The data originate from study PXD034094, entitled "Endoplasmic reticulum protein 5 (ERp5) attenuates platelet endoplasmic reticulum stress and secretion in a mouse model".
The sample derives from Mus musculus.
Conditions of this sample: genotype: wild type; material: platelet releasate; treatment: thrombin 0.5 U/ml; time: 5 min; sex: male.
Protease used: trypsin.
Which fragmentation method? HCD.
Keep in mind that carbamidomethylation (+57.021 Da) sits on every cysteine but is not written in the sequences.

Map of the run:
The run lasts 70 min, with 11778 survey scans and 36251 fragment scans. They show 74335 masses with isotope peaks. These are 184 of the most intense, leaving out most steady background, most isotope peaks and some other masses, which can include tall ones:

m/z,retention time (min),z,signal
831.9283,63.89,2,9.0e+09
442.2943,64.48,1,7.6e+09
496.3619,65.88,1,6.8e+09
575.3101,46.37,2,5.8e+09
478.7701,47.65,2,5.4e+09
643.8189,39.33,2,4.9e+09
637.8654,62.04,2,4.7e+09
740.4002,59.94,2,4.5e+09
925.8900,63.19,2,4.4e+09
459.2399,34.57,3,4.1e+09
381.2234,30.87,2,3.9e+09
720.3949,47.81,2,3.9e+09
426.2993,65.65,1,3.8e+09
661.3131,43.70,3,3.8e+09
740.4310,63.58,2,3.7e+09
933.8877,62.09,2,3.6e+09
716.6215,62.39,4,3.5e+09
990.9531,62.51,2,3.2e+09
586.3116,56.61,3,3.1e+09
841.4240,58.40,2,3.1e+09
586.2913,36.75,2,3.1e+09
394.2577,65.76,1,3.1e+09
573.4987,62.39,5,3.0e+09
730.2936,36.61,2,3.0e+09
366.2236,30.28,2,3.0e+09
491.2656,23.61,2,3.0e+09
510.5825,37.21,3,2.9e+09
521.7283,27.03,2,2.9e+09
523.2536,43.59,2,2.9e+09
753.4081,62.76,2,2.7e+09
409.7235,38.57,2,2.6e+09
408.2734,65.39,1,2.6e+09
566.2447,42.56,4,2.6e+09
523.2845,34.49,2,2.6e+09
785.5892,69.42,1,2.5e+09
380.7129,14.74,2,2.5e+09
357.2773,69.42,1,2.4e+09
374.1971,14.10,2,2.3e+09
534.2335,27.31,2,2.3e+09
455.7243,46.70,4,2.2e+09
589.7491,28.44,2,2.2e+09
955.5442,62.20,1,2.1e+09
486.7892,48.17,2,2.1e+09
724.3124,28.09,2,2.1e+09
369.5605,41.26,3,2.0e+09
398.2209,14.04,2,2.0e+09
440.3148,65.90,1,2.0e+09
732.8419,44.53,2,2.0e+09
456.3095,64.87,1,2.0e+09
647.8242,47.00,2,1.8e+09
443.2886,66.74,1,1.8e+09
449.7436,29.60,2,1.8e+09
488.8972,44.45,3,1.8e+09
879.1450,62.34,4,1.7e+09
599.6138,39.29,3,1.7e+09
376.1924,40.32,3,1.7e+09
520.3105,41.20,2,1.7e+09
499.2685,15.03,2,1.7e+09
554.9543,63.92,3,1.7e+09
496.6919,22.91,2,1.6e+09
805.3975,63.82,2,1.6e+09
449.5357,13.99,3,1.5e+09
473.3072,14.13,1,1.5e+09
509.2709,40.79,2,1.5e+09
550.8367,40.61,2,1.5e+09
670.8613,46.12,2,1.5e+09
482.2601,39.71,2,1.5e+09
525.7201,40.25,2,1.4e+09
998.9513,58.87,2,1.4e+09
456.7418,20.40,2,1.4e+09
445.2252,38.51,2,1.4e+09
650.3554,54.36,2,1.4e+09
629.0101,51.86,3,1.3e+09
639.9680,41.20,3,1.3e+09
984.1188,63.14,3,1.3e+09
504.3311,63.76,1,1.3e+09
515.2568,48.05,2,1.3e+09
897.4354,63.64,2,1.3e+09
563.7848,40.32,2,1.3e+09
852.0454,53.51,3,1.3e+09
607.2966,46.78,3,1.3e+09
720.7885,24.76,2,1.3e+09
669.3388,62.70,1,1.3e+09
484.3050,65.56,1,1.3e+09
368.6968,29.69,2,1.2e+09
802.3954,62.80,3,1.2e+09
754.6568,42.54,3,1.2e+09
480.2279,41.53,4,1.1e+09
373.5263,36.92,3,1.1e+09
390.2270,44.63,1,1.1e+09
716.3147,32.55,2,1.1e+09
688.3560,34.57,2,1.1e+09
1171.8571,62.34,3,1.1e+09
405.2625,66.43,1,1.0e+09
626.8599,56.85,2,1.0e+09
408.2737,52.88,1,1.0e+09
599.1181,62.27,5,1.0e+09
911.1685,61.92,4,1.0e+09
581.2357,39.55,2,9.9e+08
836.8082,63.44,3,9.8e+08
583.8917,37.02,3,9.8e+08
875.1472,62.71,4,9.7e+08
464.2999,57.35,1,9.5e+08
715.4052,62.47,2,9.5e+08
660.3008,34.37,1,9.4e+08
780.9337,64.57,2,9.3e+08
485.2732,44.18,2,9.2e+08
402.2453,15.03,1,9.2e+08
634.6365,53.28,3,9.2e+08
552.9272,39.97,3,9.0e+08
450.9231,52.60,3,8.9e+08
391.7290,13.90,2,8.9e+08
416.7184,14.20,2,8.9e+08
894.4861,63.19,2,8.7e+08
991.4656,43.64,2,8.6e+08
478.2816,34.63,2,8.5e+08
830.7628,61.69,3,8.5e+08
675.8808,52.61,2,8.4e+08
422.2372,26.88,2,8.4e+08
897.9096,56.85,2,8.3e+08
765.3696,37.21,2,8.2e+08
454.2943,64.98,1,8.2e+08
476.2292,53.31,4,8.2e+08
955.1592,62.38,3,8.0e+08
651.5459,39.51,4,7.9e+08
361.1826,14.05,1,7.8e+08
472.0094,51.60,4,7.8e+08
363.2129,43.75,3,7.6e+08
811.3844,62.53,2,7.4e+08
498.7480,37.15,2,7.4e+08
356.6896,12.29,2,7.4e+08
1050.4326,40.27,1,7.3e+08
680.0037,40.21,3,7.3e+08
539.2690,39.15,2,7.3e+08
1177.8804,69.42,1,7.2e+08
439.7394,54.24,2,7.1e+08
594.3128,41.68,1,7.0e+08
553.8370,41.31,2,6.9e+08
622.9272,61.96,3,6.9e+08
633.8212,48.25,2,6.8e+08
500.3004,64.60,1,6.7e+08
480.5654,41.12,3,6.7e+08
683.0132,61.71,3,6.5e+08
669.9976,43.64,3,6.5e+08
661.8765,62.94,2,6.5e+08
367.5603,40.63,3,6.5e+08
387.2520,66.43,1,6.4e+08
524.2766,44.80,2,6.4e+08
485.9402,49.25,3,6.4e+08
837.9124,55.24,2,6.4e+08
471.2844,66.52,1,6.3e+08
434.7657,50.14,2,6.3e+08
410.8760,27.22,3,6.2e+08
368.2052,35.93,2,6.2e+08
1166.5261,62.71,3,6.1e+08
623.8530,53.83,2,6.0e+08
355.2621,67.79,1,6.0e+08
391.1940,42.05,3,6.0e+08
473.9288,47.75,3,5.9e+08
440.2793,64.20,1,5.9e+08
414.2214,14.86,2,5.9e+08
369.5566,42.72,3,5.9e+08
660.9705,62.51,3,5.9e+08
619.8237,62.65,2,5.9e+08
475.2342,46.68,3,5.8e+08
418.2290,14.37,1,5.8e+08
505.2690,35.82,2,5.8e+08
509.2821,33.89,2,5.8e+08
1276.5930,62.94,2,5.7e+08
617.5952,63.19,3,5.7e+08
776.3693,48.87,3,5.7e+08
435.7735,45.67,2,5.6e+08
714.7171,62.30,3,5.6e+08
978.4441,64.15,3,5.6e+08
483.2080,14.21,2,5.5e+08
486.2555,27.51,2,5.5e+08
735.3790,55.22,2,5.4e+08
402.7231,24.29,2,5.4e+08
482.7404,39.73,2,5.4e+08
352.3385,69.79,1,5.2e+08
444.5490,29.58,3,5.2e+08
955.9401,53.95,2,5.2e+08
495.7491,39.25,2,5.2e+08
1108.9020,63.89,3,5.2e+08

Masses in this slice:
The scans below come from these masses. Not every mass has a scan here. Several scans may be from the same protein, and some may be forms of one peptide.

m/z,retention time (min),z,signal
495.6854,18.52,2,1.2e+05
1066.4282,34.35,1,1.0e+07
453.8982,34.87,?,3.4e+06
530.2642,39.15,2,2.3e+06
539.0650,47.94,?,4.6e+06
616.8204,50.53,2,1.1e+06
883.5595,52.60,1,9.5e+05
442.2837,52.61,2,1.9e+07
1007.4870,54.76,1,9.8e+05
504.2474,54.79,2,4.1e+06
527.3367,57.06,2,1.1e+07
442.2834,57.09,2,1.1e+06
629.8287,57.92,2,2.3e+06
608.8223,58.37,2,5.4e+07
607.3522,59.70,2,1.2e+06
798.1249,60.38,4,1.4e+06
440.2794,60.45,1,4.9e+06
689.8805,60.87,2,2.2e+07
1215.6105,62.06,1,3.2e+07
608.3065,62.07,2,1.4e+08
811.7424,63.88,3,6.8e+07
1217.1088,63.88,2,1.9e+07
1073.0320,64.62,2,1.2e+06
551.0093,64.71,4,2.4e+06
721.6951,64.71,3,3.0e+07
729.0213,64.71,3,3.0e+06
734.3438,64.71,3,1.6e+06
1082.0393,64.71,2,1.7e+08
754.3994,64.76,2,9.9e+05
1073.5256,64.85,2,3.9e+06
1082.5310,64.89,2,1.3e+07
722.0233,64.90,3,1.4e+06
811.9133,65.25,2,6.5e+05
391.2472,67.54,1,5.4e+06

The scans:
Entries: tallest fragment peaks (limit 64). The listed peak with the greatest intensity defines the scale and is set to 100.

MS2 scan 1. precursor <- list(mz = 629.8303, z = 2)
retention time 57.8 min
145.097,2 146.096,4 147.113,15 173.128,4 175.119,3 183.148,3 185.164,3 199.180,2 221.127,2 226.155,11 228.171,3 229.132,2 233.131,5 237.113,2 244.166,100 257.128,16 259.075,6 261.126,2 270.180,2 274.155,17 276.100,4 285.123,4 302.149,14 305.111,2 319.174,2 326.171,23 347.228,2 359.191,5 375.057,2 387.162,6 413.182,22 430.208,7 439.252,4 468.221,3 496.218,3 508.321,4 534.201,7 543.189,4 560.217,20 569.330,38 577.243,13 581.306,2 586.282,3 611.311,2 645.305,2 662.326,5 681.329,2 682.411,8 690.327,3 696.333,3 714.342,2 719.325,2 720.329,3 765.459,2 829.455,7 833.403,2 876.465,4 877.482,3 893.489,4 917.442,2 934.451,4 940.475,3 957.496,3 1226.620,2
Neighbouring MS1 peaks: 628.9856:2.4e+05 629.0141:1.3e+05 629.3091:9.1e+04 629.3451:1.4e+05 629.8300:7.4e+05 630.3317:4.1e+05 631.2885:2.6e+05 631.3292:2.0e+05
Possible sequences:
- [Delta:H(2)C(2)]-QFQM[Oxidation]IPLDPK: fairly high, 85%
- something unlisted: very low, 15%
Assignments:
m/z 147.11: y1
m/z 244.17: y2
m/z 359.19: y3
m/z 569.33: y5
m/z 682.41: y6
m/z 829.46: y7
m/z 957.50: y8
m/z 302.15: b2
m/z 430.21: b3
m/z 577.24: b4
m/z 690.33: b5
m/z 226.16: y2-H2O
m/z 940.48: y8-NH3
m/z 285.12: b2-NH3
m/z 413.18: b3-NH3
m/z 560.22: b4-NH3
m/z 274.16: a2
m/z 233.13: internal M[Oxidation]I-CO
m/z 261.13: internal M[Oxidation]I
m/z 276.10: internal QM[Oxidation]
m/z 326.17: internal PLD
m/z 439.25: internal IPLD

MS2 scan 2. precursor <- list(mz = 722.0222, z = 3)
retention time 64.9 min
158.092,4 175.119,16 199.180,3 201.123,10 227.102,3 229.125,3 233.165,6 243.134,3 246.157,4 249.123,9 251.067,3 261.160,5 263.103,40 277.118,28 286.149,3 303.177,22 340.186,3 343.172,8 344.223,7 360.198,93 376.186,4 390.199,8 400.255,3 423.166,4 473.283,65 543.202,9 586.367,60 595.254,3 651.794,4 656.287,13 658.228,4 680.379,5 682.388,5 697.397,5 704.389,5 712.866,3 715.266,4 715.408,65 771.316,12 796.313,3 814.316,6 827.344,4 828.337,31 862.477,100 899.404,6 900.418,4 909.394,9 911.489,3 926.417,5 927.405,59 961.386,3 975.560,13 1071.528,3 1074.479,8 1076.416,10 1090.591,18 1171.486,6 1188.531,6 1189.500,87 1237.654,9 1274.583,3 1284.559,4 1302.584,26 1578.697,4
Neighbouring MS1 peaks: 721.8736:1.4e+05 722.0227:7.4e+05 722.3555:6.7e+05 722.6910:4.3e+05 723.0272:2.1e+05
Possible sequences:
- IPESGGDN[Deamidated]GVFDIFELIGGAR: high, 98%
Assignments:
m/z 175.12: y1
m/z 246.16: y2
m/z 303.18: y3
m/z 360.20: y4
m/z 473.28: y5
m/z 586.37: y6
m/z 715.41: y7
m/z 862.48: y8
m/z 975.56: y9
m/z 1090.59: y10
m/z 1237.65: y11
m/z 340.19: b3
m/z 656.29: b7
m/z 771.32: b8
m/z 828.34: b9
m/z 927.41: b10
m/z 1074.48: b11
m/z 1189.50: b12
m/z 1302.58: b13
m/z 1578.70: b15
m/z 158.09: y1-NH3
m/z 286.15: y3-NH3
m/z 343.17: y4-NH3
m/z 697.40: y7-H2O
m/z 909.39: b10-H2O
m/z 1171.49: b12-H2O
m/z 899.40: a10
m/z 1274.58: a13
m/z 227.10: internal PE
m/z 233.17: internal IF-CO
m/z 243.13: internal EL
m/z 249.12: internal FE-CO
m/z 261.16: internal IF
m/z 263.10: internal FD
m/z 277.12: internal FE
m/z 376.19: internal FDI
m/z 543.20: internal PESGGD

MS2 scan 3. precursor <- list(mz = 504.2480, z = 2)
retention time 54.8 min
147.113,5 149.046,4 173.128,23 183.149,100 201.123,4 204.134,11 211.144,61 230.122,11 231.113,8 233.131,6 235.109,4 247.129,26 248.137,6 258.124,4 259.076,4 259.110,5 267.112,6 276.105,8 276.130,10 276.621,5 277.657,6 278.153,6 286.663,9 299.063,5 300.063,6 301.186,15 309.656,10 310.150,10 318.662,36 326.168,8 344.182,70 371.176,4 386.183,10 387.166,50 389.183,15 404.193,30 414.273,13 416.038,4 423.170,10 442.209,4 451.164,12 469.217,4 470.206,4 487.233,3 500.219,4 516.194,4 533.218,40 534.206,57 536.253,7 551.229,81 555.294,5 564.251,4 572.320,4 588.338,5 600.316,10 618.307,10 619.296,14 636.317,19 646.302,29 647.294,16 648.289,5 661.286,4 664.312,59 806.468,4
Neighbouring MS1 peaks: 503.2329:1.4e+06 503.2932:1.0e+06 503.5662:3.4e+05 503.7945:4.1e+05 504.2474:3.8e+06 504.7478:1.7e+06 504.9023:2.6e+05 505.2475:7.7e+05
Possible sequences:
- QFQM[Oxidation]IPLD: high, 99%
Assignments:
m/z 247.13: y2
m/z 344.18: y3
m/z 404.19: b3
m/z 551.23: b4
m/z 664.31: b5
m/z 326.17: y3-H2O
m/z 258.12: b2-H2O
m/z 259.11: b2-NH3
m/z 386.18: b3-H2O
m/z 387.17: b3-NH3
m/z 487.23: b4-CH4SO
m/z 533.22: b4-H2O
m/z 534.21: b4-NH3
m/z 600.32: b5-CH4SO
m/z 646.30: b5-H2O
m/z 248.14: a2
m/z 636.32: a5
m/z 183.15: internal IP-CO
m/z 211.14: internal IP
m/z 389.18: internal QM[Oxidation]I
m/z 423.17: internal FQM[Oxidation]
m/z 536.25: internal FQM[Oxidation]I

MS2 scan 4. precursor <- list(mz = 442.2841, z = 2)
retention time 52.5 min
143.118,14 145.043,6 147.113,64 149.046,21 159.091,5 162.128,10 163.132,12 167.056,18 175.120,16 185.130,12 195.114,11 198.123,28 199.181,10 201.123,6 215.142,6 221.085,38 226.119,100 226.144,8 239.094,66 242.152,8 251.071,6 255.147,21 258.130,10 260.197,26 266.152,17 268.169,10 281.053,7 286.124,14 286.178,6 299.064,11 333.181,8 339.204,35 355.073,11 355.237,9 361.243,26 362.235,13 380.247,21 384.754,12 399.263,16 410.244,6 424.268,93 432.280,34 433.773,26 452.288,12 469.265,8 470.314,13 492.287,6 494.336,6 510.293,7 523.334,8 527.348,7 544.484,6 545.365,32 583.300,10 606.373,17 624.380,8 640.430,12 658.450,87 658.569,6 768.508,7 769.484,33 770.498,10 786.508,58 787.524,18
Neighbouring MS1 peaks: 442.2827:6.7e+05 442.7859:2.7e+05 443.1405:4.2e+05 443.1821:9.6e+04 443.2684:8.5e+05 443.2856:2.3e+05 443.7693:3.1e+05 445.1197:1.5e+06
Possible sequences:
- PQLIATLK: high, 99%
Assignments:
m/z 147.11: y1
m/z 260.20: y2
m/z 361.24: y3
m/z 432.28: y4
m/z 545.37: y5
m/z 658.45: y6
m/z 786.51: y7
m/z 226.12: b2
m/z 339.20: b3
m/z 452.29: b4
m/z 527.35: y5-H2O
m/z 768.51: y7-H2O
m/z 769.48: y7-NH3
m/z 384.75: y7-H2O++
m/z 198.12: a2
m/z 433.77: precursor-NH3++
m/z 185.13: internal IA
m/z 242.15: internal QL
m/z 286.18: internal IAT
m/z 355.24: internal QLI
m/z 399.26: internal LIAT

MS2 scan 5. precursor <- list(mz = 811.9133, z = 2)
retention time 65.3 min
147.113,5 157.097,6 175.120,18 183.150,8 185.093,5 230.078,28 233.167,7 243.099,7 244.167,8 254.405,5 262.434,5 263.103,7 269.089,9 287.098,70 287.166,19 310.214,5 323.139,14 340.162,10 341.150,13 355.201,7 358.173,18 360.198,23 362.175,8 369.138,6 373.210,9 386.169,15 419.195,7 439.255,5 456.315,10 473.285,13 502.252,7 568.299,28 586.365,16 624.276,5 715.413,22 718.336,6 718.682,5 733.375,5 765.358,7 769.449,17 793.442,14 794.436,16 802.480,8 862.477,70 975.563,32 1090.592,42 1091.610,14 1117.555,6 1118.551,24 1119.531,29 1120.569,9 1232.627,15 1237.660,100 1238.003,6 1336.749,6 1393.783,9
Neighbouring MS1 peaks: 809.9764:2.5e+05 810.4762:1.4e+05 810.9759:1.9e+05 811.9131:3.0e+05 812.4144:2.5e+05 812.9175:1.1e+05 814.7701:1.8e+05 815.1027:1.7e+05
Compared with scan 2, this peptide measures about 541.23 Da lighter. Shared peaks include scan 2's y4, y5, y6, y7, y8, y9, y10 and y11. Shifted by that mass: that scan's b8 to 230.08 (b2 here), b9 to 287.10 (b3 here), b10 to 386.17 (b4 here).
Possible sequences:
- DNGVFDIFELIGGAR: high, 99%
Assignments:
m/z 175.12: y1
m/z 360.20: y4
m/z 473.29: y5
m/z 586.37: y6
m/z 715.41: y7
m/z 862.48: y8
m/z 975.56: y9
m/z 1090.59: y10
m/z 1237.66: y11
m/z 1336.75: y12
m/z 230.08: b2
m/z 287.10: b3
m/z 386.17: b4
m/z 269.09: b3-H2O
m/z 369.14: b4-NH3
m/z 358.17: a4
m/z 157.10: internal GV
m/z 263.10: internal FD
m/z 419.20: internal GVFD

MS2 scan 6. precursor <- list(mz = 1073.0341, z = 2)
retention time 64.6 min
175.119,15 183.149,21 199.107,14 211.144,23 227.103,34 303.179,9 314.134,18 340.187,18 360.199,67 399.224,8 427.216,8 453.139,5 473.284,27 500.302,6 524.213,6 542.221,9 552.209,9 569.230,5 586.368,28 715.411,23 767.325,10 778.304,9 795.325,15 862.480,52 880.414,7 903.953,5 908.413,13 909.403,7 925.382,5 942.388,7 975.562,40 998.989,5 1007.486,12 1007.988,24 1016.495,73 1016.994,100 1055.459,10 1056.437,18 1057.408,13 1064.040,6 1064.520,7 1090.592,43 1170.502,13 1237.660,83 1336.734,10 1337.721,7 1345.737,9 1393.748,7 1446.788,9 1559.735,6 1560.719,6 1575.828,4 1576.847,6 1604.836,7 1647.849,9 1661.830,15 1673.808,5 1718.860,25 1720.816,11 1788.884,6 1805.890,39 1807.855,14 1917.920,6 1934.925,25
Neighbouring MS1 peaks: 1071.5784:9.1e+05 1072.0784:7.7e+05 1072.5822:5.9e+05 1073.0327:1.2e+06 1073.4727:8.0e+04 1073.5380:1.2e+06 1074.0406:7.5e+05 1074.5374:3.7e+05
Relative to scan 2, this peptide measures about 18.99 Da lighter. The peaks in common include scan 2's y4, y5, y6, y7, y8, y9, y10 and y11. Shifted by that mass: that scan's b10 to 908.41, b12 to 1170.50.
Possible sequences:
- IPESGGD[Dehydrated]NGVFDIFELIGGAR: fairly high, 85%
- something unlisted: very low, 15%
Assignments:
m/z 175.12: y1
m/z 303.18: y3
m/z 360.20: y4
m/z 473.28: y5
m/z 586.37: y6
m/z 715.41: y7
m/z 862.48: y8
m/z 975.56: y9
m/z 1090.59: y10
m/z 1237.66: y11
m/z 1336.73: y12
m/z 1393.75: y13
m/z 1661.83: y16
m/z 1718.86: y17
m/z 1805.89: y18
m/z 1934.93: y19
m/z 1016.50: y20++
m/z 211.14: b2
m/z 340.19: b3
m/z 427.22: b4
m/z 908.41: b10
m/z 1170.50: b12
m/z 1007.49: y20-H2O++
m/z 1007.99: y20-NH3++
m/z 183.15: a2
m/z 399.22: a4
m/z 880.41: a10
m/z 1064.04: precursor-H2O++
m/z 1064.52: precursor-NH3++
m/z 199.11: internal PE-CO
m/z 227.10: internal PE
m/z 314.13: internal PES
m/z 1016.99: y20++ isotope

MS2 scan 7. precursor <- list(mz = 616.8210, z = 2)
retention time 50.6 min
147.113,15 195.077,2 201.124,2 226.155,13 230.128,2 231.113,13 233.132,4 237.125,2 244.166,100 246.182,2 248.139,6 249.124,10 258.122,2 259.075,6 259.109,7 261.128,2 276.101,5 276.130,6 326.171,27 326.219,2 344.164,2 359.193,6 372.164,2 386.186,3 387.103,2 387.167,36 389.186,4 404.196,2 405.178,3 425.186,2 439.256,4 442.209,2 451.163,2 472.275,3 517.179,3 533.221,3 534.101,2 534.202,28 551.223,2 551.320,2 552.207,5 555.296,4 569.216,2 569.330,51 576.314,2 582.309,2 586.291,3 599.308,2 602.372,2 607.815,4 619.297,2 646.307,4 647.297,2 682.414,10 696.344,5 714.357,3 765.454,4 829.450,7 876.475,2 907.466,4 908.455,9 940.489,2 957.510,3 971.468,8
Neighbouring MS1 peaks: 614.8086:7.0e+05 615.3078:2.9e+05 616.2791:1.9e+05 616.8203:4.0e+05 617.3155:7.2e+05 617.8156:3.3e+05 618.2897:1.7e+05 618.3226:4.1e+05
Against scan 1, this peptide measures about 26.02 Da lighter. Recurring here: scan 1's y1, y2, y3, y5, y6, y7 and y8. Shifted by that mass: that scan's b3 to 404.20, b4 to 551.22.
Possible sequences:
- QFQM[Oxidation]IPLDPK: high, 99%
Assignments:
m/z 147.11: y1
m/z 244.17: y2
m/z 359.19: y3
m/z 472.28: y4
m/z 569.33: y5
m/z 682.41: y6
m/z 829.45: y7
m/z 957.51: y8
m/z 404.20: b3
m/z 551.22: b4
m/z 226.16: y2-H2O
m/z 551.32: y5-H2O
m/z 765.45: y7-CH4SO
m/z 940.49: y8-NH3
m/z 258.12: b2-H2O
m/z 259.11: b2-NH3
m/z 386.19: b3-H2O
m/z 387.17: b3-NH3
m/z 533.22: b4-H2O
m/z 534.20: b4-NH3
m/z 646.31: b5-H2O
m/z 971.47: b8-H2O
m/z 248.14: a2
m/z 607.82: precursor-H2O++
m/z 233.13: internal M[Oxidation]I-CO
m/z 261.13: internal M[Oxidation]I
m/z 276.10: internal QM[Oxidation]
m/z 326.17: internal PLD
m/z 389.19: internal QM[Oxidation]I
m/z 439.26: internal IPLD

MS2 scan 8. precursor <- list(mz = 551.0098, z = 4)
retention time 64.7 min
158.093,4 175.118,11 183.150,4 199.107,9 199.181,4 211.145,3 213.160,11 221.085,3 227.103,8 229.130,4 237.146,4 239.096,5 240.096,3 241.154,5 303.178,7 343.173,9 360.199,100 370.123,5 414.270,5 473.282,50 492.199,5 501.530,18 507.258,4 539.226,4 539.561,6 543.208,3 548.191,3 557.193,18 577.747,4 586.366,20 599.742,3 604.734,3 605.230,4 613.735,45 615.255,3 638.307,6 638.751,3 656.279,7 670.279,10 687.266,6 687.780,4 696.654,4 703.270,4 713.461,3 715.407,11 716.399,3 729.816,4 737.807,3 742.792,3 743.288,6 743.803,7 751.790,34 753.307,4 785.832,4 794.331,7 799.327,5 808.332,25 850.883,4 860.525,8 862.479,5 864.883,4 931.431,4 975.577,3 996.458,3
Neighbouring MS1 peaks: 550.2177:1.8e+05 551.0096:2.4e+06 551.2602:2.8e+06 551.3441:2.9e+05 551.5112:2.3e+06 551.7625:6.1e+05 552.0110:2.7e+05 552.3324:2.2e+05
Against scan 2, the neutral mass is about 36.97 Da heavier. Shared peaks include scan 2's y1, y3, y4, y5, y6, y7, y8 and y9.
Possible sequences:
- IPESGGDNGVFDIFELIGGAR with a calcium ion in place of two protons (+37.947 Da) (unlocalised): fairly high, 90%
Assignments:
m/z 175.12: y1
m/z 303.18: y3
m/z 360.20: y4
m/z 473.28: y5
m/z 237.15: y5++
m/z 586.37: y6
m/z 715.41: y7
m/z 862.48: y8
m/z 975.58: y9
m/z 638.31: y11++
m/z 931.43: y18++
m/z 211.15: b2
m/z 656.28: b7
m/z 158.09: y1-NH3
m/z 229.13: y2-NH3
m/z 343.17: y4-NH3
m/z 850.88: y16-NH3++
m/z 753.31: b8-NH3
m/z 183.15: a2
m/z 199.11: internal PE-CO
m/z 227.10: internal PE
m/z 543.21: internal PESGGD

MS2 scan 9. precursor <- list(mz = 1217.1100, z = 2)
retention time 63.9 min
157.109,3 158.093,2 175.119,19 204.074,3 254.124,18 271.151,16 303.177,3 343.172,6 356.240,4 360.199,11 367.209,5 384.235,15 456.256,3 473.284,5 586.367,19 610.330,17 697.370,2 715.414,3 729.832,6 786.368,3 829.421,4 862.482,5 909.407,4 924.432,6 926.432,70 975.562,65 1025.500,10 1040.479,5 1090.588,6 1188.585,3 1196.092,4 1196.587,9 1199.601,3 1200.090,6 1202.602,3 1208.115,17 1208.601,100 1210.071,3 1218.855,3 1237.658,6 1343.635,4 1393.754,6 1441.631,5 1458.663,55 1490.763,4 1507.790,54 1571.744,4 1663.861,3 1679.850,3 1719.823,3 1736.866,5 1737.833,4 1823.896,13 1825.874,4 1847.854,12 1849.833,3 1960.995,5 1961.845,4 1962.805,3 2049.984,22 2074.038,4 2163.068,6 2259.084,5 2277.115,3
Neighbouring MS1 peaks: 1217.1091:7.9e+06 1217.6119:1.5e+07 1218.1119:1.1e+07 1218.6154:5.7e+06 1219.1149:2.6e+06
Compared with scan 5, this peptide measures about 810.39 Da heavier. Shared peaks include that scan's y4, y5, y6, y7, y8, y9, y10 and y11. Moved by the same mass: scan 5's b2 to 1040.48 (b10 here).
Possible sequences:
- NRIPESGGDNGVFDIFELIGGAR: high, 99%
Assignments:
m/z 175.12: y1
m/z 303.18: y3
m/z 360.20: y4
m/z 473.28: y5
m/z 586.37: y6
m/z 715.41: y7
m/z 862.48: y8
m/z 975.56: y9
m/z 1090.59: y10
m/z 1237.66: y11
m/z 1393.75: y13
m/z 1507.79: y14
m/z 1679.85: y16
m/z 1736.87: y17
m/z 1823.90: y18
m/z 2049.98: y20
m/z 1025.50: y20++
m/z 2163.07: y21
m/z 271.15: b2
m/z 384.24: b3
m/z 610.33: b5
m/z 697.37: b6
m/z 926.43: b9
m/z 1040.48: b10
m/z 1343.64: b13
m/z 1458.66: b14
m/z 729.83: b14++
m/z 1571.74: b15
m/z 786.37: b15++
m/z 1847.85: b17
m/z 924.43: b17++
m/z 2074.04: b19
m/z 2259.08: b22
m/z 157.11: y1-H2O
m/z 158.09: y1-NH3
m/z 343.17: y4-NH3
m/z 456.26: y5-NH3
m/z 1490.76: y14-NH3
m/z 1719.82: y17-NH3
m/z 254.12: b2-NH3
m/z 367.21: b3-NH3
m/z 909.41: b9-NH3
m/z 1441.63: b14-NH3
m/z 356.24: a3
m/z 1208.12: precursor-H2O++
m/z 1208.60: precursor-NH3++

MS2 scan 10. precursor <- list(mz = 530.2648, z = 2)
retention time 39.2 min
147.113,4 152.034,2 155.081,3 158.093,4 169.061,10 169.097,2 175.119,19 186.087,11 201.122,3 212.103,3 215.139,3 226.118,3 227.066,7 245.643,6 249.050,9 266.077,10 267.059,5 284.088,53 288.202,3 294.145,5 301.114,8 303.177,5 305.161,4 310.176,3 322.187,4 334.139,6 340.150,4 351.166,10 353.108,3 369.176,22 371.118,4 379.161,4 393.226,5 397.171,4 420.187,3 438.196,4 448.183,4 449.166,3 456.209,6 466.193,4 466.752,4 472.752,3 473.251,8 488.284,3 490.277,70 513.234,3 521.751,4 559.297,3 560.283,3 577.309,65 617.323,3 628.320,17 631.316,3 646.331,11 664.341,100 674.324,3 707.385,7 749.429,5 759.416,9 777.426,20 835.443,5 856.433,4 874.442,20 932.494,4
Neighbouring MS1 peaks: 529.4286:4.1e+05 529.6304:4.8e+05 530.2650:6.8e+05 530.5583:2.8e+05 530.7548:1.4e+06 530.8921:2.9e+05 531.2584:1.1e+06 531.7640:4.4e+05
Possible sequences:
- GQD[Dehydrated]LSSPAFR: fairly high, 90%
Assignments:
m/z 175.12: y1
m/z 322.19: y2
m/z 393.23: y3
m/z 490.28: y4
m/z 577.31: y5
m/z 664.34: y6
m/z 777.43: y7
m/z 874.44: y8
m/z 186.09: b2
m/z 305.16: y2-NH3
m/z 473.25: y4-NH3
m/z 559.30: y5-H2O
m/z 560.28: y5-NH3
m/z 646.33: y6-H2O
m/z 759.42: y7-H2O
m/z 856.43: y8-H2O
m/z 169.06: b2-NH3
m/z 266.08: b3-NH3
m/z 379.16: b4-NH3
m/z 466.19: b5-NH3
m/z 158.09: a2
m/z 521.75: precursor-NH3++
m/z 169.10: internal PA
m/z 201.12: internal LS

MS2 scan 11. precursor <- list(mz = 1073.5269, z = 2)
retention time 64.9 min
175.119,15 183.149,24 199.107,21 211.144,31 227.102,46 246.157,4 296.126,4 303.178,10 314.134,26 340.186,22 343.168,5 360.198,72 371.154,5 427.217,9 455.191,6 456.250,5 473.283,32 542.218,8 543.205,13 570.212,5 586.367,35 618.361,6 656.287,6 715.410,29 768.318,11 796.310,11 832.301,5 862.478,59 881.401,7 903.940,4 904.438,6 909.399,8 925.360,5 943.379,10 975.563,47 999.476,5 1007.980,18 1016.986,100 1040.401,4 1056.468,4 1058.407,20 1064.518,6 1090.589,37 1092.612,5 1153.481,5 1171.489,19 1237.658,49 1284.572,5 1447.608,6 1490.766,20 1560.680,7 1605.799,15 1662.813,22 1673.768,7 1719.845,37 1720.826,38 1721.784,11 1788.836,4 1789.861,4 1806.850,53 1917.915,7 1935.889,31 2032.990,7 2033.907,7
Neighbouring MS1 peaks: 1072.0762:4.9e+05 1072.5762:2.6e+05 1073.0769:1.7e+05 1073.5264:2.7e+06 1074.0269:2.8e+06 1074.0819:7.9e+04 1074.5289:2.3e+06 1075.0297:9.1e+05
Against scan 6, this peptide measures about 0.99 Da heavier. Recurring here: that scan's y4, y5, y6, y7, y8, y9, y10 and y11. Moved by the same mass: that scan's b10 to 909.40, b12 to 1171.49, y16 to 1662.81, y17 to 1719.85, y18 to 1806.85.
Possible sequences:
- IPESGGDN[Ammonia-loss]GVFDIFELIGGAR: medium, 70%
- something unlisted: very low, 30%
Assignments:
m/z 175.12: y1
m/z 246.16: y2
m/z 303.18: y3
m/z 360.20: y4
m/z 473.28: y5
m/z 586.37: y6
m/z 715.41: y7
m/z 862.48: y8
m/z 975.56: y9
m/z 1090.59: y10
m/z 1237.66: y11
m/z 1490.77: y14
m/z 1605.80: y15
m/z 1662.81: y16
m/z 1719.85: y17
m/z 1806.85: y18
m/z 903.94: y18++
m/z 1016.99: y20++
m/z 211.14: b2
m/z 340.19: b3
m/z 427.22: b4
m/z 656.29: b7
m/z 909.40: b10
m/z 1056.47: b11
m/z 1171.49: b12
m/z 1284.57: b13
m/z 1560.68: b15
m/z 1673.77: b16
m/z 343.17: y4-NH3
m/z 1917.92: y19-H2O
m/z 1007.98: y20-H2O++
m/z 1153.48: b12-H2O
m/z 183.15: a2
m/z 881.40: a10
m/z 1064.52: precursor-H2O++
m/z 199.11: internal PE-CO
m/z 227.10: internal PE
m/z 296.13: internal PES-H2O
m/z 314.13: internal PES
m/z 371.15: internal PESG
m/z 543.21: internal PESGGD
m/z 904.44: y18++ isotope

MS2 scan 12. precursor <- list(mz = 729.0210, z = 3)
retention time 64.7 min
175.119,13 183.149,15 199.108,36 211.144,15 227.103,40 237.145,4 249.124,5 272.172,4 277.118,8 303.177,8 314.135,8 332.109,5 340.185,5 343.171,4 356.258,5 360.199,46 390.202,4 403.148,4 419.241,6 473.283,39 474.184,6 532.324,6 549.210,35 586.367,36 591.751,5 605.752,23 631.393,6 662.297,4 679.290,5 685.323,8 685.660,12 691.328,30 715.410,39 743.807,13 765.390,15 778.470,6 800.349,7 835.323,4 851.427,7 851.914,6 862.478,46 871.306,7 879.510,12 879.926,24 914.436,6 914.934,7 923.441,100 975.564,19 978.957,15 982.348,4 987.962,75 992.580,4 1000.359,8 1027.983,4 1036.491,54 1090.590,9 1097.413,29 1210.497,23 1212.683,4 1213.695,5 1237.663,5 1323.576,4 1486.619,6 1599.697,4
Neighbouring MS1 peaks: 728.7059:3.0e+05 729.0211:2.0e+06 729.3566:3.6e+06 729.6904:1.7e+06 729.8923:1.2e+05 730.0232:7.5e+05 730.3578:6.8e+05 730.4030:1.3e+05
Relative to scan 8, this peptide measures about 15.97 Da lighter. Recurring here: that scan's y3, y4, y5, y5++, y6, y7, y8 and y9. Shifted by that mass, divided by the ion's charge: scan 8's y18++ to 923.44.
Possible sequences:
- IPESGGDNGVFDIFELIGGAR with a sodium ion in place of a proton (+21.982 Da) (unlocalised): fairly high, 90%
Assignments:
m/z 175.12: y1
m/z 303.18: y3
m/z 360.20: y4
m/z 473.28: y5
m/z 237.15: y5++
m/z 586.37: y6
m/z 715.41: y7
m/z 862.48: y8
m/z 975.56: y9
m/z 1090.59: y10
m/z 1237.66: y11
m/z 879.93: y17++
m/z 923.44: y18++
m/z 987.96: y19++
m/z 1036.49: y20++
m/z 691.33: y20+++
m/z 211.14: b2
m/z 340.19: b3
m/z 1210.50: b12
m/z 1323.58: b13
m/z 1599.70: b15
m/z 343.17: y4-NH3
m/z 914.44: y18-H2O++
m/z 914.93: y18-NH3++
m/z 978.96: y19-H2O++
m/z 1027.98: y20-NH3++
m/z 183.15: a2
m/z 199.11: internal PE-CO
m/z 227.10: internal PE
m/z 249.12: internal FE-CO
m/z 277.12: internal FE
m/z 314.14: internal PES
m/z 390.20: internal IFE

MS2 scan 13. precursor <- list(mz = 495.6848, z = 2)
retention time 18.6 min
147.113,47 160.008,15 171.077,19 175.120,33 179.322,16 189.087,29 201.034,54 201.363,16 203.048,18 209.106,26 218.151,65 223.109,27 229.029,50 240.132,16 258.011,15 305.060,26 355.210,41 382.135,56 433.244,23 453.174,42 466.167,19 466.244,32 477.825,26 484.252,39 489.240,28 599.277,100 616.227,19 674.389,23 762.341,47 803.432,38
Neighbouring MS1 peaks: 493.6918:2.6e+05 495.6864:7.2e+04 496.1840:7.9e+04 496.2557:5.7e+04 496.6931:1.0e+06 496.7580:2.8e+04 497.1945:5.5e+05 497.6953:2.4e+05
Possible sequences: no confident match

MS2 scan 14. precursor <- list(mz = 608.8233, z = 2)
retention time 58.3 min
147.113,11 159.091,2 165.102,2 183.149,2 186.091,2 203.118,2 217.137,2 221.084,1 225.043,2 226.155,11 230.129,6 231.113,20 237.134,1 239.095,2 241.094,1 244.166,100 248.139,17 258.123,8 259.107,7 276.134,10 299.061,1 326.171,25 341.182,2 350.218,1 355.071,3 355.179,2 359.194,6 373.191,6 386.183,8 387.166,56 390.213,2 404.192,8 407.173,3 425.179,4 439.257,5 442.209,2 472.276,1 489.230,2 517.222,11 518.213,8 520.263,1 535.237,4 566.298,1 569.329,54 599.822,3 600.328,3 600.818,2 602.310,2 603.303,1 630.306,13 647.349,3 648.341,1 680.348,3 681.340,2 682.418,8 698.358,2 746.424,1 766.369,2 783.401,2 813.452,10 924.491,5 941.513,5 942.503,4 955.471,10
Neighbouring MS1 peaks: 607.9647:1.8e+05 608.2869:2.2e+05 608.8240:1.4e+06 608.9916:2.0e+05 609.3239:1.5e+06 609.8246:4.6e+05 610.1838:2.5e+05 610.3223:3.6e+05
Compared with scan 7, the neutral mass is about 16.00 Da lighter. The peaks in common include that scan's b3, y1, y2, y3, y4, y5 and y6. Shifted by that mass: that scan's b4 to 535.24, y7 to 813.45, y8 to 941.51.
Possible sequences:
- QFQMIPLDPK: high, 99%
Assignments:
m/z 147.11: y1
m/z 244.17: y2
m/z 359.19: y3
m/z 472.28: y4
m/z 569.33: y5
m/z 682.42: y6
m/z 813.45: y7
m/z 941.51: y8
m/z 276.13: b2
m/z 404.19: b3
m/z 535.24: b4
m/z 226.16: y2-H2O
m/z 341.18: y3-H2O
m/z 924.49: y8-NH3
m/z 258.12: b2-H2O
m/z 259.11: b2-NH3
m/z 386.18: b3-H2O
m/z 387.17: b3-NH3
m/z 517.22: b4-H2O
m/z 630.31: b5-H2O
m/z 955.47: b8-H2O
m/z 248.14: a2
m/z 599.82: precursor-H2O++
m/z 326.17: internal PLD
m/z 373.19: internal QMI
m/z 407.17: internal FQM
m/z 439.26: internal IPLD
m/z 520.26: internal FQMI
m/z 600.33: precursor-H2O++ isotope

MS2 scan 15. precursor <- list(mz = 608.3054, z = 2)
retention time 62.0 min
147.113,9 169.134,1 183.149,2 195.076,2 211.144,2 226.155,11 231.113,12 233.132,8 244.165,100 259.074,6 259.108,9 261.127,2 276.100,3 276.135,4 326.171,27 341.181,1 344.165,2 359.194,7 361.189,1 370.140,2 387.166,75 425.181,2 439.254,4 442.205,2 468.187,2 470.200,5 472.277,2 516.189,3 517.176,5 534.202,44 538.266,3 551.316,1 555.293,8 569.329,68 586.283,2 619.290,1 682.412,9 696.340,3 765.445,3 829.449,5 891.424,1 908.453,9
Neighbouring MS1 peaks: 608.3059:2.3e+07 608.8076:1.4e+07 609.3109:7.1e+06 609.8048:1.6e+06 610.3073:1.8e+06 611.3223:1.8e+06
Compared with scan 7, this peptide measures about 17.03 Da lighter. The peaks in common include scan 7's y1, y2, y3, y4, y5, y6 and y7. Shifted by that mass: scan 7's b3 to 387.17, b4 to 534.20.
Possible sequences:
- [Gln->pyro-Glu]-QFQM[Oxidation]IPLDPK: high, 99%
Assignments:
m/z 147.11: y1
m/z 244.17: y2
m/z 359.19: y3
m/z 472.28: y4
m/z 569.33: y5
m/z 682.41: y6
m/z 829.45: y7
m/z 259.11: b2
m/z 387.17: b3
m/z 534.20: b4
m/z 226.16: y2-H2O
m/z 341.18: y3-H2O
m/z 551.32: y5-H2O
m/z 370.14: b3-NH3
m/z 470.20: b4-CH4SO
m/z 516.19: b4-H2O
m/z 517.18: b4-NH3
m/z 908.45: b8-CH4SO
m/z 231.11: a2
m/z 183.15: internal IP-CO
m/z 211.14: internal IP
m/z 233.13: internal M[Oxidation]I-CO
m/z 261.13: internal M[Oxidation]I
m/z 276.10: internal QM[Oxidation]
m/z 276.14: internal FQ
m/z 326.17: internal PLD
m/z 439.25: internal IPLD

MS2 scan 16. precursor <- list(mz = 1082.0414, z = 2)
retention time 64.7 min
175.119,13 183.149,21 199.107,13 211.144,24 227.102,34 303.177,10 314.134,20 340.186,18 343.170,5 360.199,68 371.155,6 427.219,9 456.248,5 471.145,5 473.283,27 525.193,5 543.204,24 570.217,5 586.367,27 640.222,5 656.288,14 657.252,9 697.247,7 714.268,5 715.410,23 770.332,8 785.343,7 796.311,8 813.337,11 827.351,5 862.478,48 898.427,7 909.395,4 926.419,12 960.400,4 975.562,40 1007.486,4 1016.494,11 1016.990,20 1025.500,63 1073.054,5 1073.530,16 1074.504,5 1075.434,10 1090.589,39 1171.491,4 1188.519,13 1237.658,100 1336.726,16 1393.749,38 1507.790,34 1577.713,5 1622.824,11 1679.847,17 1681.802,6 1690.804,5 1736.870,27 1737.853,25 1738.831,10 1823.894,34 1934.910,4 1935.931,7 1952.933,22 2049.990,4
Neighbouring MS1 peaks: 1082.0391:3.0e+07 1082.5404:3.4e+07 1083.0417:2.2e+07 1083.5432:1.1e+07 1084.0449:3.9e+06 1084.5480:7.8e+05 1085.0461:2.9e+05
Compared with scan 2, this peptide measures about 0.98 Da lighter. Recurring here: that scan's y4, y5, y6, y7, y8, y9, y10 and y11. Moved by the same mass: scan 2's b8 to 770.33, b9 to 827.35, b10 to 926.42, b12 to 1188.52, b15 to 1577.71.
Possible sequences:
- IPESGGDNGVFDIFELIGGAR: high, 99%
Assignments:
m/z 175.12: y1
m/z 303.18: y3
m/z 360.20: y4
m/z 473.28: y5
m/z 586.37: y6
m/z 715.41: y7
m/z 862.48: y8
m/z 975.56: y9
m/z 1090.59: y10
m/z 1237.66: y11
m/z 1336.73: y12
m/z 1393.75: y13
m/z 1507.79: y14
m/z 1622.82: y15
m/z 1679.85: y16
m/z 1736.87: y17
m/z 1823.89: y18
m/z 1952.93: y19
m/z 2049.99: y20
m/z 1025.50: y20++
m/z 211.14: b2
m/z 340.19: b3
m/z 427.22: b4
m/z 656.29: b7
m/z 770.33: b8
m/z 827.35: b9
m/z 926.42: b10
m/z 1188.52: b12
m/z 1577.71: b15
m/z 1690.80: b16
m/z 343.17: y4-NH3
m/z 1934.91: y19-H2O
m/z 1016.49: y20-H2O++
m/z 1016.99: y20-NH3++
m/z 909.40: b10-NH3
m/z 1171.49: b12-NH3
m/z 183.15: a2
m/z 898.43: a10
m/z 1073.53: precursor-NH3++
m/z 199.11: internal PE-CO
m/z 227.10: internal PE
m/z 314.13: internal PES
m/z 371.16: internal PESG
m/z 543.20: internal PESGGD

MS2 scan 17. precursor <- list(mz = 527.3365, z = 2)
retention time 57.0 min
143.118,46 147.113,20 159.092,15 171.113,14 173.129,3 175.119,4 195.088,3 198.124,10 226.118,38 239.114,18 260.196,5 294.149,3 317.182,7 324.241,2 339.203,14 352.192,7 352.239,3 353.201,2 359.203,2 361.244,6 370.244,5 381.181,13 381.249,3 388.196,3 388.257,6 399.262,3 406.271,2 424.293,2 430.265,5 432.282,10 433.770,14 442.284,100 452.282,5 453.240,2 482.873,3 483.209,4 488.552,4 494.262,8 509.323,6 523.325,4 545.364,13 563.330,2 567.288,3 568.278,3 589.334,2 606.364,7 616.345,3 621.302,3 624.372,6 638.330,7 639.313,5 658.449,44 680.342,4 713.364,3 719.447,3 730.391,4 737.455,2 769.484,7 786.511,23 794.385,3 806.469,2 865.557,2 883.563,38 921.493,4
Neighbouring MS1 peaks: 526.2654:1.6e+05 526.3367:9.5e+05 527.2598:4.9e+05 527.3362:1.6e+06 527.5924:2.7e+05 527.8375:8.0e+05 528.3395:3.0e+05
Relative to scan 4, this peptide measures about 170.10 Da heavier. The peaks in common include that scan's y1, y2, y3, y4, y5, y6 and y7.
Possible sequences:
- AVPQLIATLK: high, 99%
Assignments:
m/z 147.11: y1
m/z 260.20: y2
m/z 361.24: y3
m/z 432.28: y4
m/z 545.36: y5
m/z 658.45: y6
m/z 786.51: y7
m/z 883.56: y8
m/z 442.28: y8++
m/z 171.11: b2
m/z 769.48: y7-NH3
m/z 865.56: y8-H2O
m/z 433.77: y8-NH3++
m/z 143.12: a2
m/z 198.12: internal PQ-CO
m/z 226.12: internal PQ
m/z 339.20: internal PQL
m/z 399.26: internal LIAT
m/z 523.33: internal PQLIA
m/z 624.37: internal PQLIAT

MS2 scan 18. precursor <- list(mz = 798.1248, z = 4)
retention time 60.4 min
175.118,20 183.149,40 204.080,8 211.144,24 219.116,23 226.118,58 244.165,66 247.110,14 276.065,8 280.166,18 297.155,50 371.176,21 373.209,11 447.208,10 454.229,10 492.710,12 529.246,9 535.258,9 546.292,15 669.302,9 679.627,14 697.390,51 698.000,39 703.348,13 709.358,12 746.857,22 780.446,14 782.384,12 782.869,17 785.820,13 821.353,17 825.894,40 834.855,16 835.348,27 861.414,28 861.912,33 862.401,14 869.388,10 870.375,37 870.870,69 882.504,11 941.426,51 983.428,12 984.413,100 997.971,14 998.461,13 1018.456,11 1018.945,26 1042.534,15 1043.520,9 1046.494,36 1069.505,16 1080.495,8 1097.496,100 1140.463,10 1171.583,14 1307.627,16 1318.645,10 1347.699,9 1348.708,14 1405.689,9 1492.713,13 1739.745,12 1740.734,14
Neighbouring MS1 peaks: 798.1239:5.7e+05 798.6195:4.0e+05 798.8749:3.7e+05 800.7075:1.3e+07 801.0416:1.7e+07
Possible sequences: unidentified

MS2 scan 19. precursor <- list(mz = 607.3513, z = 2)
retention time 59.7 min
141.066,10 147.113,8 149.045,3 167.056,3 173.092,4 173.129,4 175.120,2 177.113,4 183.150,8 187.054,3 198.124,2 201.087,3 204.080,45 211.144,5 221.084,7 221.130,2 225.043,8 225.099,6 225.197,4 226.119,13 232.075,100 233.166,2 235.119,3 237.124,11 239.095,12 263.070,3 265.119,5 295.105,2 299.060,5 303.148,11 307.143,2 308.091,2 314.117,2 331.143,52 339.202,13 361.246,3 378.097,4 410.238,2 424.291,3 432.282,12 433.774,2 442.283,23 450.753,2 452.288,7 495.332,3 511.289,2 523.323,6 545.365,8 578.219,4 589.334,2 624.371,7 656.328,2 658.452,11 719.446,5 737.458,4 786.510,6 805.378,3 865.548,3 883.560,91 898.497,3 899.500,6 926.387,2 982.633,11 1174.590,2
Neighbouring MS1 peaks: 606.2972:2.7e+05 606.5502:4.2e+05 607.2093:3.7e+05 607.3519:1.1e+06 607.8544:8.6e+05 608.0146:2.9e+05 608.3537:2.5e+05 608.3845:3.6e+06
Against scan 17, the neutral mass is about 160.03 Da heavier. The peaks in common include scan 17's y1, y3, y4, y5, y6, y7, y8 and y8++. Moved by the same mass: that scan's b2 to 331.14 (b3 here).
Possible sequences:
- CAVPQLIATLK: high, 99%
Assignments:
m/z 147.11: y1
m/z 361.25: y3
m/z 432.28: y4
m/z 545.37: y5
m/z 658.45: y6
m/z 786.51: y7
m/z 883.56: y8
m/z 442.28: y8++
m/z 982.63: y9
m/z 232.08: b2
m/z 331.14: b3
m/z 865.55: y8-H2O
m/z 433.77: y8-NH3++
m/z 204.08: a2
m/z 303.15: a3
m/z 173.09: internal AT
m/z 198.12: internal PQ-CO
m/z 226.12: internal PQ
m/z 339.20: internal PQL
m/z 452.29: internal PQLI
m/z 523.32: internal PQLIA
m/z 624.37: internal PQLIAT

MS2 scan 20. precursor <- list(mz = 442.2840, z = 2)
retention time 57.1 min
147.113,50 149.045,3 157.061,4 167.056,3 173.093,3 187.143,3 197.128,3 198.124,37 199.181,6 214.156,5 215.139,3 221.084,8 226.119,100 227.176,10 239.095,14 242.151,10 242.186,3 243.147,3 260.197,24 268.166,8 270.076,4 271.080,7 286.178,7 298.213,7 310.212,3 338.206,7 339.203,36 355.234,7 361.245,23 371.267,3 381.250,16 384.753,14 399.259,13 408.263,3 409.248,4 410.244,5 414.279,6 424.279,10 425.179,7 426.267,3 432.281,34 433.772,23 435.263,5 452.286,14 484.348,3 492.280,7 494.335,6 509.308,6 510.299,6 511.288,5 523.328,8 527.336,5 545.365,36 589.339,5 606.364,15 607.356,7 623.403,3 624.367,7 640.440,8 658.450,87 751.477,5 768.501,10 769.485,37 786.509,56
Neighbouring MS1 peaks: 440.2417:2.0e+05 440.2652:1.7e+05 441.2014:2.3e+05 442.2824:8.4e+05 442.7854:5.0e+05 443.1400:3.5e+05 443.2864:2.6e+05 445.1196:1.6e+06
Same precursor as scan 4, but 5 min later. Shared peaks include that scan's b4, y1, y2, y3, y4, y5, y6 and y7.
Possible sequences:
- PQLIATLK: high, 99%
Assignments:
m/z 147.11: y1
m/z 260.20: y2
m/z 361.25: y3
m/z 432.28: y4
m/z 545.37: y5
m/z 658.45: y6
m/z 786.51: y7
m/z 226.12: b2
m/z 339.20: b3
m/z 452.29: b4
m/z 523.33: b5
m/z 624.37: b6
m/z 242.19: y2-H2O
m/z 640.44: y6-H2O
m/z 768.50: y7-H2O
m/z 769.49: y7-NH3
m/z 384.75: y7-H2O++
m/z 435.26: b4-NH3
m/z 606.36: b6-H2O
m/z 198.12: a2
m/z 433.77: precursor-NH3++
m/z 173.09: internal AT
m/z 187.14: internal TL-CO
m/z 197.13: internal TL-H2O
m/z 199.18: internal LI-CO
m/z 214.16: internal QL-CO
m/z 215.14: internal TL
m/z 227.18: internal LI
m/z 242.15: internal QL
m/z 268.17: internal IAT-H2O
m/z 286.18: internal IAT
m/z 298.21: internal LIA
m/z 355.23: internal QLI
m/z 399.26: internal LIAT

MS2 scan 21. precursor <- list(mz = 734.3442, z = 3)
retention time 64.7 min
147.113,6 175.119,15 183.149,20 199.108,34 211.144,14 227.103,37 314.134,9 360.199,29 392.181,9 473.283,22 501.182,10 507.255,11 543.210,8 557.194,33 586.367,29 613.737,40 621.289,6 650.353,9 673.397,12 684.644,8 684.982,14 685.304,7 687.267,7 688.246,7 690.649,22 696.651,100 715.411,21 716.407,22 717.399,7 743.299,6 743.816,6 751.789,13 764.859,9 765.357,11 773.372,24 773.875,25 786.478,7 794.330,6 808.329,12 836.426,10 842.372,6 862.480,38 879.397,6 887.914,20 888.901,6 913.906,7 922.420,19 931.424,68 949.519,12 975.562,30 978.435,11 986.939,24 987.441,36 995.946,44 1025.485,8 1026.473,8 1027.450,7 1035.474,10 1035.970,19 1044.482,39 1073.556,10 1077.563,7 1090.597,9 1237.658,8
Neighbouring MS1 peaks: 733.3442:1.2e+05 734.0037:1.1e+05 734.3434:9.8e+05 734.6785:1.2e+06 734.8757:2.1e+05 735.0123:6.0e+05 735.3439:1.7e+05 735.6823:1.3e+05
Same neutral mass as scan 8, in a different charge state and at about the same time. A modification may sit on another residue here, which would move the fragments between the two sites. The peaks in common include scan 8's y1, y4, y5, y6, y7, y8, y9 and y18++.
Possible sequences:
- IPESGGDNGVFDIFELIGGAR plus a calcium ion in place of two protons (+37.947 Da), site not determined: fairly high, 90%
Assignments:
m/z 175.12: y1
m/z 360.20: y4
m/z 473.28: y5
m/z 586.37: y6
m/z 715.41: y7
m/z 862.48: y8
m/z 975.56: y9
m/z 1090.60: y10
m/z 1237.66: y11
m/z 887.91: y17++
m/z 931.42: y18++
m/z 621.29: y18+++
m/z 995.95: y19++
m/z 696.65: y20+++
m/z 211.14: b2
m/z 1073.56: y10-NH3
m/z 879.40: y17-NH3++
m/z 922.42: y18-H2O++
m/z 986.94: y19-H2O++
m/z 987.44: y19-NH3++
m/z 1035.47: y20-H2O++
m/z 183.15: a2
m/z 199.11: internal PE-CO
m/z 227.10: internal PE
m/z 314.13: internal PES
m/z 1035.97: y20-H2O++ isotope

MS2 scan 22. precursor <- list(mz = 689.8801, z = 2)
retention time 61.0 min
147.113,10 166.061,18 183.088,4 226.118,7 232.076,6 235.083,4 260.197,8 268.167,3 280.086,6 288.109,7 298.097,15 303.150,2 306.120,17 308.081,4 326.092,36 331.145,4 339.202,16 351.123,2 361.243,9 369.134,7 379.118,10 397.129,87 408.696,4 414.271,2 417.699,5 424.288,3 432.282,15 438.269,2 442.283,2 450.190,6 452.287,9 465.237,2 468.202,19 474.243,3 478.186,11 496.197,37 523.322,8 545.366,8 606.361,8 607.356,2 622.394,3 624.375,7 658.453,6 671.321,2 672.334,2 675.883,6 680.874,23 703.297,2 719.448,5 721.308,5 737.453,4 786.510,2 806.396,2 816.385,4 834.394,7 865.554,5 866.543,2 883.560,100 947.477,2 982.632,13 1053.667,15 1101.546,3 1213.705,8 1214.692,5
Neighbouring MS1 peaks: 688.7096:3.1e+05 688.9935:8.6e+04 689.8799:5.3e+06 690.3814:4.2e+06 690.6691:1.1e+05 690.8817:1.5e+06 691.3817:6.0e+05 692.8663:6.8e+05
Compared with scan 19, this peptide measures about 165.06 Da heavier. Recurring here: scan 19's y3, y4, y5, y6, y7, y8, y8++ and y9. Moved by the same mass: scan 19's b2 to 397.13 (b3 here), b3 to 496.20 (b4 here).
Possible sequences:
- [Formyl]-HCAVPQLIATLK: fairly high, 85%
- something unlisted: very low, 15%
Assignments:
m/z 147.11: y1
m/z 260.20: y2
m/z 361.24: y3
m/z 432.28: y4
m/z 545.37: y5
m/z 658.45: y6
m/z 786.51: y7
m/z 883.56: y8
m/z 442.28: y8++
m/z 982.63: y9
m/z 1053.67: y10
m/z 1213.71: y11
m/z 607.36: y11++
m/z 166.06: b1
m/z 326.09: b2
m/z 397.13: b3
m/z 496.20: b4
m/z 721.31: b6
m/z 834.39: b7
m/z 417.70: b7++
m/z 947.48: b8
m/z 474.24: b8++
m/z 414.27: y4-H2O
m/z 865.55: y8-H2O
m/z 308.08: b2-H2O
m/z 379.12: b3-H2O
m/z 478.19: b4-H2O
m/z 703.30: b6-H2O
m/z 816.39: b7-H2O
m/z 408.70: b7-H2O++
m/z 465.24: b8-H2O++
m/z 1101.55: b10-H2O
m/z 298.10: a2
m/z 369.13: a3
m/z 468.20: a4
m/z 806.40: a7
m/z 680.87: precursor-H2O++
m/z 226.12: internal PQ
m/z 232.08: internal CA
m/z 268.17: internal AVP
m/z 331.15: internal CAV
m/z 339.20: internal PQL
m/z 438.27: internal VPQL
m/z 452.29: internal PQLI
m/z 523.32: internal PQLIA
m/z 624.38: internal PQLIAT

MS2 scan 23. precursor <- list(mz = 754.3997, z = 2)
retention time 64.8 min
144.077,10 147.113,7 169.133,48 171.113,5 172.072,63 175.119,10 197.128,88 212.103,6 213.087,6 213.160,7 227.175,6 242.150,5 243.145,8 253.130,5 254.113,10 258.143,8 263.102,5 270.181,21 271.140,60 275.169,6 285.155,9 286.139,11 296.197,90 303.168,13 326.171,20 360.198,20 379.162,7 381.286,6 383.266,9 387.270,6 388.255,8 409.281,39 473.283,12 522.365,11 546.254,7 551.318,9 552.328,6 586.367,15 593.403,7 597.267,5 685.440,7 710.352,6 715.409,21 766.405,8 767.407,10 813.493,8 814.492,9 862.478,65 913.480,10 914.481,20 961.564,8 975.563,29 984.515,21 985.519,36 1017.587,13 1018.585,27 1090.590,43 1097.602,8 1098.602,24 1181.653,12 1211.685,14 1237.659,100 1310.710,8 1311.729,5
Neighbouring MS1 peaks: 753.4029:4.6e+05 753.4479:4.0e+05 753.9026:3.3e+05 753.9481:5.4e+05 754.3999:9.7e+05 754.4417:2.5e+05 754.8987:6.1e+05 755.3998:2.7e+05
Against scan 5, the neutral mass is about 115.03 Da lighter. Shared peaks include scan 5's y4, y5, y6, y7, y8, y9, y10 and y11. Moved by the same mass: that scan's b3 to 172.07 (b2 here), b4 to 271.14 (b3 here).
Possible sequences:
- NGVFDIFELIGGAR: high, 99%
Assignments:
m/z 175.12: y1
m/z 360.20: y4
m/z 473.28: y5
m/z 586.37: y6
m/z 715.41: y7
m/z 862.48: y8
m/z 975.56: y9
m/z 1090.59: y10
m/z 1237.66: y11
m/z 172.07: b2
m/z 271.14: b3
m/z 253.13: b3-H2O
m/z 254.11: b3-NH3
m/z 144.08: a2
m/z 243.15: a3

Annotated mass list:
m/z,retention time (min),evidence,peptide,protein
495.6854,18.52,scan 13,unknown,-
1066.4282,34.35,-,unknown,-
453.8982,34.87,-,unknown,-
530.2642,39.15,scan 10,GQD[Dehydrated]LSSPAFR,Thbs1
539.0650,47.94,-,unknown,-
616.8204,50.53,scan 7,QFQM[Oxidation]IPLDPK,a variant or close relative of Thbs1
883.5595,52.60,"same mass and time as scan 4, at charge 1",PQLIATLK,Pf4
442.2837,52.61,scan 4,PQLIATLK,Pf4
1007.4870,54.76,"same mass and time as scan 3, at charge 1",QFQM[Oxidation]IPLD,a variant or close relative of Thbs1
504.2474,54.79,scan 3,QFQM[Oxidation]IPLD,a variant or close relative of Thbs1
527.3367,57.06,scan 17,AVPQLIATLK,Pf4
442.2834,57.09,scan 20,PQLIATLK,Pf4
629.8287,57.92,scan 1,[Delta:H(2)C(2)]-QFQM[Oxidation]IPLDPK,a variant or close relative of Thbs1
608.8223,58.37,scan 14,QFQMIPLDPK,a variant or close relative of Thbs1
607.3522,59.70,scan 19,CAVPQLIATLK,Pf4
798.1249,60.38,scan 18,unknown,-
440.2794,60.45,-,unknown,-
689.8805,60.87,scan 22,[Formyl]-HCAVPQLIATLK,Pf4
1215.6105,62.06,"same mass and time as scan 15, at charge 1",[Gln->pyro-Glu]-QFQM[Oxidation]IPLDPK,a variant or close relative of Thbs1
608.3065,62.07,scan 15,[Gln->pyro-Glu]-QFQM[Oxidation]IPLDPK,a variant or close relative of Thbs1
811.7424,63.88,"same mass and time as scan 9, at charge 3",NRIPESGGDNGVFDIFELIGGAR,Thbs1
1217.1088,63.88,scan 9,NRIPESGGDNGVFDIFELIGGAR,Thbs1
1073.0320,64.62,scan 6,IPESGGD[Dehydrated]NGVFDIFELIGGAR,Thbs1
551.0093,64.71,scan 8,IPESGGDNGVFDIFELIGGAR + a calcium ion in place of two protons (+37.947 Da) (site open),Thbs1
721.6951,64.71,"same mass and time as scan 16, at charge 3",IPESGGDNGVFDIFELIGGAR,Thbs1
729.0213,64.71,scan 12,"IPESGGDNGVFDIFELIGGAR, carrying a sodium ion in place of a proton (+21.982 Da) at an undetermined site",Thbs1
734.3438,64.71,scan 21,"IPESGGDNGVFDIFELIGGAR and a calcium ion in place of two protons (+37.947 Da), position not fixed by the fragments",Thbs1
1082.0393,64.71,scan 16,IPESGGDNGVFDIFELIGGAR,Thbs1
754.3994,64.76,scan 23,NGVFDIFELIGGAR,Thbs1
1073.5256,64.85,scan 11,IPESGGDN[Ammonia-loss]GVFDIFELIGGAR (uncertain),"Thbs1, if the peptide is right"
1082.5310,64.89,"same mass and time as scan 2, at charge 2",IPESGGDN[Deamidated]GVFDIFELIGGAR,Thbs1
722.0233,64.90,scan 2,IPESGGDN[Deamidated]GVFDIFELIGGAR,Thbs1
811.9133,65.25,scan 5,DNGVFDIFELIGGAR,Thbs1
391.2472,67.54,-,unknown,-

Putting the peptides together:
- Scans 1, 2, 3, 5, 6, 7, 8, 9, 10, 12, 14, 15, 16, 21 and 23: 7 peptides of Thrombospondin-1 (Thbs1, P35441) or of its close relatives. Scan 11 may belong here too.
- Scans 4, 17, 19, 20 and 22: 4 peptides of Platelet factor 4 (Pf4, Q9Z126). These scans cover residues 70-81 of its 105 residues.